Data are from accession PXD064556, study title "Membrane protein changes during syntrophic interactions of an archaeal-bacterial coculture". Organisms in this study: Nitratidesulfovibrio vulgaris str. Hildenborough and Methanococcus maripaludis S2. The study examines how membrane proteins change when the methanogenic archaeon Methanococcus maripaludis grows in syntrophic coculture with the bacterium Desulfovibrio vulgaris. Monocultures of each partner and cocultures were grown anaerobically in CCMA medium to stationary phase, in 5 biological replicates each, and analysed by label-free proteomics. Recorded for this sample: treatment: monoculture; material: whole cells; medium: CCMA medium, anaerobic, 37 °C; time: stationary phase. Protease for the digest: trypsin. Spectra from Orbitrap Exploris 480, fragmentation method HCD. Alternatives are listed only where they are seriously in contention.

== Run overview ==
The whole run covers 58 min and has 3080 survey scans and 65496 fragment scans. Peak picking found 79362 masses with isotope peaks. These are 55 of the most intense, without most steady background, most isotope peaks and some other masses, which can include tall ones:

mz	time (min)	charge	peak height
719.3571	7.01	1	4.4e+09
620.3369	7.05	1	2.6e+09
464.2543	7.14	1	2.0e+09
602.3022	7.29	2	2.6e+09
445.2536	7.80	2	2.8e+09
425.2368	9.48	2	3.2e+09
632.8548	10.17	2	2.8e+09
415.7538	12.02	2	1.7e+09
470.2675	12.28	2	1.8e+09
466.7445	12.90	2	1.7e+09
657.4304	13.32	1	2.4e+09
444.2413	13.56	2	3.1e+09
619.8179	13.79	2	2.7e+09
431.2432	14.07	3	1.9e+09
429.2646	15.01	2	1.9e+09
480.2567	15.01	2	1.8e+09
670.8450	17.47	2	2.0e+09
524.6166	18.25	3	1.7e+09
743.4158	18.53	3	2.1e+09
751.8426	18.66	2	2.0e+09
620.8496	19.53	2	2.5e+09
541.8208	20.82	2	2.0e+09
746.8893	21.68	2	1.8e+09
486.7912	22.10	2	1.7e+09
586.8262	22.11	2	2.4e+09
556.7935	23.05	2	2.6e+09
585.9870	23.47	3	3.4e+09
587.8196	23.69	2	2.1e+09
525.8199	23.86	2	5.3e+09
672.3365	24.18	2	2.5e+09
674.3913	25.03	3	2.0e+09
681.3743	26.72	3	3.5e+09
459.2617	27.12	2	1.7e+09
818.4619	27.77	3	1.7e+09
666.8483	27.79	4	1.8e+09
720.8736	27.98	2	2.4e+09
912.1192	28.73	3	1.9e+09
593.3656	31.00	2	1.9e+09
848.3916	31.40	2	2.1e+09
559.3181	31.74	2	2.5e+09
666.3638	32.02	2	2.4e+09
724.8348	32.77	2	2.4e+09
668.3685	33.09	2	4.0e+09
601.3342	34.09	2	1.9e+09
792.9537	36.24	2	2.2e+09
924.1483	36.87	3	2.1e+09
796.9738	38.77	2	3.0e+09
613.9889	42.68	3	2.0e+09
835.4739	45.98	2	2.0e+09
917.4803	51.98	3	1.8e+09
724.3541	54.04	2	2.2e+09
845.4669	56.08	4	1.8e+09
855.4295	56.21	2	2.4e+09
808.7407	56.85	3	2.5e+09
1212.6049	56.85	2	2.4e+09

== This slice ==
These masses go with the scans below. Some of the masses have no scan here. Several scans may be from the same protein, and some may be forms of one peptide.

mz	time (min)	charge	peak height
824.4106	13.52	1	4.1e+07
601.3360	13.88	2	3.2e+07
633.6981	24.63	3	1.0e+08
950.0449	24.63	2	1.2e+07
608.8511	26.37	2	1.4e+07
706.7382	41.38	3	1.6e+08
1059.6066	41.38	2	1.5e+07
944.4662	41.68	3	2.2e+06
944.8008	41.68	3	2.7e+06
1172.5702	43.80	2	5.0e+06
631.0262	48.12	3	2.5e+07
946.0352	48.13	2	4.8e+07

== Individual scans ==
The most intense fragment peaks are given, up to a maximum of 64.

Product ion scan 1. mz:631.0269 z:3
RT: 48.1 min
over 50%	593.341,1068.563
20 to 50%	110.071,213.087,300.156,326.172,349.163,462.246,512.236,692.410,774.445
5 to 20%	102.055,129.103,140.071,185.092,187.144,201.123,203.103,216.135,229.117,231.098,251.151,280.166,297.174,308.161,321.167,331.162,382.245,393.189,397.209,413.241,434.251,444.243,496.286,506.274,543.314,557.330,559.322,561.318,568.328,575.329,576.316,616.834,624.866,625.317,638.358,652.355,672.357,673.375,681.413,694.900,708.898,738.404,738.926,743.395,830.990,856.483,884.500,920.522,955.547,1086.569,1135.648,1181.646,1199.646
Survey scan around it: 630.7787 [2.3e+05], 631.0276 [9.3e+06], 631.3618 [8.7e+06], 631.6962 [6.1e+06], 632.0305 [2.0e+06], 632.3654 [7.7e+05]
Peptide candidates:
- ETLADLISKDIVPNHLL	99%
Source protein: Diaminopimelate decarboxylase (lysA, Q6LXZ3)
Fragment ions:
a(1) 102.06
immonium H 110.07
int(IS) 201.12
a(2) 203.10
b(2)-H2O 213.09
int(SK) 216.14
int(DL) 229.12
b(2) 231.10
int(HL) 251.15
y(5)++ 297.17
int(LAD) 300.16
b(3)-H2O 326.17
int(SKD) 331.16
int(PNH) 349.16
y(3) 382.25
b(4)-H2O 397.21
int(LADL) 413.24
int(ISKD) 444.24
int(PNHL) 462.25
y(4) 496.29
b(5)-H2O 512.24
y(10)-H2O++ 559.32
y(10)++ 568.33
y(5)-NH3 576.32
y(5) 593.34
y(11)++ 624.87
b(6)-H2O 625.32
y(12)++ 681.41
y(6) 692.41
b(7)-H2O 738.40
y(13)++ 738.93
y(14)++ 774.45
y(15)++ 830.99
y(8) 920.52
b(10)-H2O 1068.56
b(10) 1086.57
y(10) 1135.65
b(11)-H2O 1181.65
b(11) 1199.65

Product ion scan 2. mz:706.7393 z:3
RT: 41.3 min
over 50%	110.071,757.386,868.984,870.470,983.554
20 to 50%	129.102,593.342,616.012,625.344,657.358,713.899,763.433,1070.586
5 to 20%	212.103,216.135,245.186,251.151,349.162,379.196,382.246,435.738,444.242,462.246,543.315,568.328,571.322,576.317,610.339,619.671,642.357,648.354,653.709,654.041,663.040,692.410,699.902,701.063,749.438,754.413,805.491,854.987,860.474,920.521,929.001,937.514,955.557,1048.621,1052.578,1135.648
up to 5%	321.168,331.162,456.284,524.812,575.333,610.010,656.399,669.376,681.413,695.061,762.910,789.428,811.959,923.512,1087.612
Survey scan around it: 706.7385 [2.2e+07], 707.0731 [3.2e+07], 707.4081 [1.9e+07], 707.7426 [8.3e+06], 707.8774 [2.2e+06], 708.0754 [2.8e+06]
Relative to scan 1, the neutral mass is about 227.14 Da heavier. Recurring here: that scan's y(3), y(5), y(6), y(8), y(10), y(10)++ and y(12)++.
Peptide candidates:
- ARETLADLISKDIVPNHLL	99%
Source protein: Diaminopimelate decarboxylase (lysA, Q6LXZ3)
Fragment ions:
immonium H 110.07
int(PN) 212.10
int(SK) 216.14
y(2) 245.19
int(HL) 251.15
int(SKD) 331.16
int(PNH) 349.16
b(7)++ 379.20
y(3) 382.25
b(8)++ 435.74
int(KDIV) 456.28
int(PNHL) 462.25
y(9)++ 524.81
y(10)++ 568.33
b(5) 571.32
y(5)-NH3 576.32
y(5) 593.34
b(6) 642.36
b(12)-H2O++ 648.35
b(12)++ 657.36
y(12)++ 681.41
y(6) 692.41
precursor-NH3+++ 701.06
b(13)++ 713.90
b(7) 757.39
b(14)++ 763.43
y(7) 805.49
b(15)++ 811.96
b(16)-NH3++ 860.47
b(16)++ 868.98
b(8) 870.47
y(8) 920.52
b(17)-NH3++ 929.00
b(17)++ 937.51
a(9) 955.56
b(9) 983.55
y(9) 1048.62
b(10)-H2O 1052.58
b(10) 1070.59
y(10) 1135.65

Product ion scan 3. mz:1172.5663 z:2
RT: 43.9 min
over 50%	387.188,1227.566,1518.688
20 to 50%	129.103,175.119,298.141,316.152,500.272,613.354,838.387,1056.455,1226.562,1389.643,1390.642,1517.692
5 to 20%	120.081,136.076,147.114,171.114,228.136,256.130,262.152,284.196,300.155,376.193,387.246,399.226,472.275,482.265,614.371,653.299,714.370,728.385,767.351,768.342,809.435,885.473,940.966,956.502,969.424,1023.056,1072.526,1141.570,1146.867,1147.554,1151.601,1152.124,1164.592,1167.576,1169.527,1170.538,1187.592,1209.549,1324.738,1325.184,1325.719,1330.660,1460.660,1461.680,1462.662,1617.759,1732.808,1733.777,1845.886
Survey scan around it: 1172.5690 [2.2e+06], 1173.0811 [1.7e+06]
Peptide candidates:
- DTVAILDVGAYGISMANNYNSR	99%
Source protein: Diaminopimelate decarboxylase (lysA, Q6LXZ3)
Fragment ions:
immonium Y 136.08
int(VA) 171.11
y(1) 175.12
int(VGA) 228.14
y(2) 262.15
int(VAI) 284.20
b(3)-H2O 298.14
b(3) 316.15
y(3) 376.19
b(4) 387.19
a(5) 472.28
b(5)-H2O 482.27
b(5) 500.27
b(6) 613.35
y(5) 653.30
b(7) 728.39
y(6) 767.35
b(8)-H2O 809.44
y(7) 838.39
y(8) 969.42
y(9) 1056.46
y(10) 1169.53
y(11)-NH3 1209.55
y(11) 1226.56
y(11) 13C 1227.57
y(13) 1460.66
y(14) 1517.69

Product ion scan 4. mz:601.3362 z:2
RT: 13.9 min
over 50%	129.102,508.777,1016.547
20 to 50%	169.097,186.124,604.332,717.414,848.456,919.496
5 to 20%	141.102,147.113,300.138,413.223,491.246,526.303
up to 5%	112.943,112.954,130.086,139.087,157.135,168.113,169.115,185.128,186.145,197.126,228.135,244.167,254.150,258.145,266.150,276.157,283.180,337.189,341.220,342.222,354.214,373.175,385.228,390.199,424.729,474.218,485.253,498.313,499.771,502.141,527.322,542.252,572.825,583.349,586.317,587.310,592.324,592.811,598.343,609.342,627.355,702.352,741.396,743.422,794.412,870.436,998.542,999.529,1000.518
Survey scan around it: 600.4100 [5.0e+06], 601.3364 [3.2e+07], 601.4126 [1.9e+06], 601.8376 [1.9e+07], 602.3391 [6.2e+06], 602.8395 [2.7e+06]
Peptide candidates:
- GKPAMILTNEK	99%
Source protein: Diaminopimelate decarboxylase (lysA, Q6LXZ3)
Fragment ions:
y(1)-H2O 129.10
y(1)-NH3 130.09
y(1) 147.11
b(2)-H2O 168.11
b(2)-NH3 169.10
b(2) 186.12
y(2)-H2O 258.15
b(3)-NH3 266.15
y(2) 276.16
b(3) 283.18
int(PAM) 300.14
b(4)-NH3 337.19
b(4) 354.21
y(3)-NH3 373.18
y(3) 390.20
int(PAMI) 413.22
y(7)++ 424.73
y(4)-NH3 474.22
b(5) 485.25
y(4) 491.25
y(9)-H2O++ 499.77
y(9)++ 508.78
y(10)++ 572.83
y(5)-H2O 586.32
y(5)-NH3 587.31
precursor-H2O++ 592.32
b(6) 598.34
y(5) 604.33
int(PAMILT) 627.36
y(6) 717.41
y(7) 848.46
y(8) 919.50
y(9)-H2O 998.54
y(9)-NH3 999.53
y(9) 1016.55

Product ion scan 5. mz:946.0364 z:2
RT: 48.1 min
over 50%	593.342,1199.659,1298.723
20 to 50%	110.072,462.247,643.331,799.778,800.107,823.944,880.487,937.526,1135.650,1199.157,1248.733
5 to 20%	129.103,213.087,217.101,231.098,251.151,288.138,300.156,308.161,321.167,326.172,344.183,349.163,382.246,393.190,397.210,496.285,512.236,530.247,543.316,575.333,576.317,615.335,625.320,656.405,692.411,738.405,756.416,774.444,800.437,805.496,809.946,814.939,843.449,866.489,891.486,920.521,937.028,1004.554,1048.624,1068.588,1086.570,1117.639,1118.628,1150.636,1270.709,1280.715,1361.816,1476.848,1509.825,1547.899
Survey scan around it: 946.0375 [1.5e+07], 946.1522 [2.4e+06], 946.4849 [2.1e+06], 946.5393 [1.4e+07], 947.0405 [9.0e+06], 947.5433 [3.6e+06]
Same neutral mass as scan 1, in a different charge state and at about the same time. Shared peaks include scan 1's b(11), y(3), y(4), y(5), y(6), y(8), y(10) and y(14)++.
Peptide candidates:
- ETLADLISKDIVPNHLL	99%
Source protein: Diaminopimelate decarboxylase (lysA, Q6LXZ3)
Fragment ions:
immonium H 110.07
b(2)-H2O 213.09
b(2) 231.10
int(HL) 251.15
int(LAD) 300.16
b(3)-H2O 326.17
b(3) 344.18
int(PNH) 349.16
y(3) 382.25
b(4)-H2O 397.21
int(PNHL) 462.25
y(4) 496.29
b(5)-H2O 512.24
b(5) 530.25
y(5)-NH3 576.32
y(5) 593.34
a(6) 615.34
b(6)-H2O 625.32
b(6) 643.33
y(6) 692.41
b(7)-H2O 738.41
b(7) 756.42
y(14)++ 774.44
y(7) 805.50
b(15)-H2O++ 814.94
b(15)++ 823.94
b(8) 843.45
b(16)++ 880.49
y(8) 920.52
precursor-H2O++ 937.03
precursor-NH3++ 937.53
y(9) 1048.62
b(10) 1086.57
y(10)-H2O 1117.64
y(10)-NH3 1118.63
y(10) 1135.65
b(11) 1199.66
y(11) 1248.73
b(12)-H2O 1280.72
b(12) 1298.72
y(12) 1361.82
y(13) 1476.85
b(14) 1509.83

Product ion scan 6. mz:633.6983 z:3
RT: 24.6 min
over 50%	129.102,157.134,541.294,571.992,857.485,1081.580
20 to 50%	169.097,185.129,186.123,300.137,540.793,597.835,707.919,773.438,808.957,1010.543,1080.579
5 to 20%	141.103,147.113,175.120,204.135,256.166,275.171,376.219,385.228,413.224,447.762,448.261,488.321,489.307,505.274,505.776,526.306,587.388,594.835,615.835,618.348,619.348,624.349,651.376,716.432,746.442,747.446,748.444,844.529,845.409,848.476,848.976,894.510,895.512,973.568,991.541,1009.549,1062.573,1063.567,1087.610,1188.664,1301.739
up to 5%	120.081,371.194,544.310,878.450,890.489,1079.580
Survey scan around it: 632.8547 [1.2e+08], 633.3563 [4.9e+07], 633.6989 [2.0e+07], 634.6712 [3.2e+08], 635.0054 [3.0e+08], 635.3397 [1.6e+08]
Against scan 4, the neutral mass is about 697.42 Da heavier. Recurring here: scan 4's b(2). Moved by the same mass: scan 4's y(1) to 844.53 (y(7) here), y(2) to 973.57 (y(8) here), y(3) to 1087.61 (y(9) here), y(4) to 1188.66 (y(10) here), y(5) to 1301.74 (y(11) here).
Peptide candidates:
- GKPAMILTNEKEVSLIR	99%
Source protein: Diaminopimelate decarboxylase (lysA, Q6LXZ3)
Fragment ions:
b(2)-NH3 169.10
y(1) 175.12
b(2) 186.12
int(PAM) 300.14
int(PAMI) 413.22
y(4) 488.32
int(PAMIL) 526.31
y(9)++ 544.31
y(15)+++ 571.99
y(5) 587.39
y(10)++ 594.84
y(11)++ 651.38
y(12)++ 707.92
y(6) 716.43
y(13)++ 773.44
y(14)++ 808.96
y(7) 844.53
y(15)-H2O++ 848.48
y(15)-NH3++ 848.98
y(15)++ 857.49
y(8) 973.57
y(9) 1087.61
y(10) 1188.66
y(11) 1301.74
Another precursor seems to contribute: AIADFKELTAGK, 2+, precursor 632.35. Ions: y(1) 147.11, b(2) 185.13, y(2) 204.14, b(3) 256.17, y(3) 275.17, b(4) 371.19, y(4) 376.22, y(5) 489.31, y(6) 618.35, y(7) 746.44, y(10) 1079.58

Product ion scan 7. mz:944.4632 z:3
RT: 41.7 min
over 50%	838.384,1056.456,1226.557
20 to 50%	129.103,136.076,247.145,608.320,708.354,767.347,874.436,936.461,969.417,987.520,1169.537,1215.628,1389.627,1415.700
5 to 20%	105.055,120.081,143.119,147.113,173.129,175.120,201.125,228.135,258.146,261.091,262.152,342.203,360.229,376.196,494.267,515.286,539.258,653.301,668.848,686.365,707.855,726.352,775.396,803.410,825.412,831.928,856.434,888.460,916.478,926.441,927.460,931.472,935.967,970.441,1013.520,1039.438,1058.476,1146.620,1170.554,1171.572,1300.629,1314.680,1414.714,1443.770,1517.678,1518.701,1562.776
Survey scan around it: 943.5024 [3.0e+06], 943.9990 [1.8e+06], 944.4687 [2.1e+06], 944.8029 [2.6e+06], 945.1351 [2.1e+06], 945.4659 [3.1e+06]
Against scan 3, the neutral mass is about 487.25 Da heavier. The peaks in common include that scan's y(5), y(6), y(7), y(8), y(9), y(10), y(11) and y(14). Shifted by that mass: scan 3's b(3) to 803.41 (b(7) here), b(4) to 874.44 (b(8) here), b(5) to 987.52 (b(9) here), b(7) to 1215.63 (b(11) here).
Peptide candidates:
- MEVKDTVAILDVGAYGISMANNYNSR	99%
Source protein: Diaminopimelate decarboxylase (lysA, Q6LXZ3)
Fragment ions:
immonium Y 136.08
int(TV-CO) 173.13
y(1) 175.12
int(TV) 201.13
int(VGA) 228.14
int(GIS) 258.15
b(2) 261.09
y(2) 262.15
int(ILD) 342.20
y(3) 376.20
b(9)++ 494.27
y(4) 539.26
b(11)++ 608.32
y(5) 653.30
b(13)++ 686.37
y(6) 767.35
b(7) 803.41
b(16)++ 831.93
y(7) 838.38
b(8)-H2O 856.43
b(8) 874.44
b(17)++ 888.46
y(8) 969.42
b(9) 987.52
y(9)-NH3 1039.44
y(9) 1056.46
y(10) 1169.54
b(11) 1215.63
y(11) 1226.56
y(12) 1389.63
y(14) 1517.68

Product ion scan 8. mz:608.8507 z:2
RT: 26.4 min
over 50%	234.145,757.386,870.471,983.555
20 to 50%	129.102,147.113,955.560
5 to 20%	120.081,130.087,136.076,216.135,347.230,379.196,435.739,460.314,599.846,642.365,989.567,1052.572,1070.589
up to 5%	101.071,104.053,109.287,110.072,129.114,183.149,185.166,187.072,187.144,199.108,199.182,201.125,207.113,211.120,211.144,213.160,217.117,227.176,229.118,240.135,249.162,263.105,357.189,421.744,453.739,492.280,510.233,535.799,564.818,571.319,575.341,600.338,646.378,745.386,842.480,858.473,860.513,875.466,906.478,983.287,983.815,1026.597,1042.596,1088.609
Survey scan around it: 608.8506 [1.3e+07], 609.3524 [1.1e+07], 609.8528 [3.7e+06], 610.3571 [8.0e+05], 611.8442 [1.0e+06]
Against scan 2, this peptide measures about 901.51 Da lighter. The peaks in common include that scan's b(5), b(6), b(7), b(7)++, b(8), b(8)++, b(9) and b(10). Shifted by that mass: scan 2's y(9) to 147.11 (y(1) here), y(10) to 234.15 (y(2) here).
Peptide candidates:
- ARETLADLISK	99%
Source protein: Diaminopimelate decarboxylase (lysA, Q6LXZ3)
Fragment ions:
y(1)-H2O 129.10
immonium R 129.11
y(1)-NH3 130.09
y(1) 147.11
int(AD) 187.07
int(LI-CO) 199.18
int(IS) 201.13
b(2)-NH3 211.12
y(2)-H2O 216.14
y(2)-NH3 217.12
int(LI) 227.18
int(DL) 229.12
y(2) 234.15
y(3) 347.23
b(3) 357.19
b(7)++ 379.20
b(8)++ 435.74
y(4) 460.31
b(9)++ 492.28
b(10)++ 535.80
y(10)-NH3++ 564.82
b(5) 571.32
y(5) 575.34
precursor-H2O++ 599.85
precursor-NH3++ 600.34
b(6) 642.37
y(6) 646.38
b(7) 757.39
a(8) 842.48
y(8) 860.51
b(8) 870.47
a(9) 955.56
b(9) 983.56
a(10) 1042.60
b(10)-H2O 1052.57
b(10) 1070.59

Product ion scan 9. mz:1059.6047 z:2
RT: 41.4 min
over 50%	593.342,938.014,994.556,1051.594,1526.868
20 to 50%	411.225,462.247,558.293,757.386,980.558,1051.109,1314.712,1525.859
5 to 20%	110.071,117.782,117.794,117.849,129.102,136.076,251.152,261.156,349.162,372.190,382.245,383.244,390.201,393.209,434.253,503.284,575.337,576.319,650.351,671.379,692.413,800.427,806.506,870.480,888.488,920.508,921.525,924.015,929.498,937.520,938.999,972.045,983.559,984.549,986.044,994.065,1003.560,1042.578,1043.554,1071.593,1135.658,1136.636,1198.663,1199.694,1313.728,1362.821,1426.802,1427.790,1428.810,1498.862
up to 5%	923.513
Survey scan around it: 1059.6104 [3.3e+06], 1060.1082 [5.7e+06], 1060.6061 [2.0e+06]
Same neutral mass as scan 2, in a different charge state and at about the same time. Shared peaks include that scan's b(8), b(9), b(17)++, y(3), y(5), y(6), y(8) and y(10).
Peptide candidates:
- ARETLADLISKDIVPNHLL	99%
Source protein: Diaminopimelate decarboxylase (lysA, Q6LXZ3)
Fragment ions:
immonium H 110.07
int(PNH) 349.16
y(3) 382.25
int(PNHL) 462.25
y(5)-NH3 576.32
y(5) 593.34
y(6) 692.41
b(7) 757.39
b(8) 870.48
y(8) 920.51
b(17)++ 937.52
b(9) 983.56
b(18)++ 994.07
precursor-NH3++ 1051.11
y(10) 1135.66
b(11) 1198.66
b(12) 1313.73
b(13) 1426.80
b(14) 1525.86

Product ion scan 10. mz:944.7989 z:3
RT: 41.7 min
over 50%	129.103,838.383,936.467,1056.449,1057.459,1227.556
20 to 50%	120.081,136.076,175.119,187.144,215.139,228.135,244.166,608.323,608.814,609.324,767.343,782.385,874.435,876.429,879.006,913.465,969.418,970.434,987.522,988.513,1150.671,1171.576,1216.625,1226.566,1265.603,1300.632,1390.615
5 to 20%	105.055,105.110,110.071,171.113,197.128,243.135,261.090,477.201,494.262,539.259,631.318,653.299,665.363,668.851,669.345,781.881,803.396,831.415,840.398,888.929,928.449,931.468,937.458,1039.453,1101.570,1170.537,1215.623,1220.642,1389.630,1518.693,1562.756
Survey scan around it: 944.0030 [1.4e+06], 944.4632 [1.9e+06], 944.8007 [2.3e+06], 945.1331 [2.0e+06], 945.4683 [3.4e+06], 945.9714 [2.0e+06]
Peptide candidates:
- MEVKDTVAILDVGAYGISMANNYNSR via the M+1 peak	99%
Source protein: Diaminopimelate decarboxylase (lysA, Q6LXZ3)
Fragment ions:
immonium Y 136.08
y(1) 175.12
int(VGA) 228.14
b(2) 261.09
b(9)++ 494.26
y(4) 539.26
b(11)++ 608.32
y(5) 653.30
y(6) 767.34
b(7) 803.40
y(7) 838.38
b(8) 874.44
y(8) 969.42
b(9) 987.52
b(19)-H2O++ 988.51
y(9) 1056.45
y(9) 13C 1057.46
b(11) 1215.62
b(11) 13C 1216.63
y(11) 1226.57
y(12) 1389.63

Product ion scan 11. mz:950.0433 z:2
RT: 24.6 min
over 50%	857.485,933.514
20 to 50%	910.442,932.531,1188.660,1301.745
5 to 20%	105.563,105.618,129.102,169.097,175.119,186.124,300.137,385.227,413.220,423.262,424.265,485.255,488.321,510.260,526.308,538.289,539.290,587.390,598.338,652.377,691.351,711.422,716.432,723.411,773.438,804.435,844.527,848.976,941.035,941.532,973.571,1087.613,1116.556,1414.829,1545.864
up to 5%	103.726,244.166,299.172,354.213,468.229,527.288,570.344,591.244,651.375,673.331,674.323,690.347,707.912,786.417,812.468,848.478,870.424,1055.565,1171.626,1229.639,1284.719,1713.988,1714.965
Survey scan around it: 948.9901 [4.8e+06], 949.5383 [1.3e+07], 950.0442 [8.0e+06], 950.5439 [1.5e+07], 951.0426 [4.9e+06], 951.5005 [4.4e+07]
Same neutral mass as scan 6, at another charge and at about the same time. The peaks in common include scan 6's y(8), y(9), y(10), y(11), y(11)++, y(12)++, y(13)++ and y(15)++.
Peptide candidates:
- GKPAMILTNEKEVSLIR	99%
Source protein: Diaminopimelate decarboxylase (lysA, Q6LXZ3)
Fragment ions:
b(2)-NH3 169.10
y(1) 175.12
b(2) 186.12
int(PAM) 300.14
b(4) 354.21
int(PAMI) 413.22
b(5)-NH3 468.23
b(5) 485.26
y(4) 488.32
int(PAMIL) 526.31
a(6) 570.34
y(5) 587.39
b(6) 598.34
y(11)++ 651.38
y(12)++ 707.91
b(7) 711.42
y(6) 716.43
y(13)++ 773.44
b(8) 812.47
y(7) 844.53
y(15)-H2O++ 848.48
y(15)-NH3++ 848.98
y(15)++ 857.49
precursor-H2O++ 941.04
precursor-NH3++ 941.53
y(8) 973.57
b(10) 1055.57
y(9) 1087.61
y(10)-NH3 1171.63
y(10) 1188.66
y(11)-NH3 1284.72
y(11) 1301.75
y(12) 1414.83
y(13) 1545.86

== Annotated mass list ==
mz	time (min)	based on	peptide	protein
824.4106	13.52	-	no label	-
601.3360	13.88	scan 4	GKPAMILTNEK	lysA
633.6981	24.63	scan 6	GKPAMILTNEKEVSLIR	lysA
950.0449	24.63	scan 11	GKPAMILTNEKEVSLIR	lysA
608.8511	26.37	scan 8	ARETLADLISK	lysA
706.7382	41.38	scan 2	ARETLADLISKDIVPNHLL	lysA
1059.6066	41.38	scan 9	ARETLADLISKDIVPNHLL	lysA
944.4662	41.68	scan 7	MEVKDTVAILDVGAYGISMANNYNSR	lysA
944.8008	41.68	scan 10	MEVKDTVAILDVGAYGISMANNYNSR via the M+1 peak	lysA
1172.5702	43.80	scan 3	DTVAILDVGAYGISMANNYNSR	lysA
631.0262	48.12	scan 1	ETLADLISKDIVPNHLL	lysA
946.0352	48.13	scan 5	ETLADLISKDIVPNHLL	lysA

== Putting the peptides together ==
- Scans 1, 2, 3, 4, 5, 6, 7, 8, 9, 10 and 11: 7 peptides of Diaminopimelate decarboxylase (lysA, Q6LXZ3). These scans cover residues 375-436 of its 436 residues.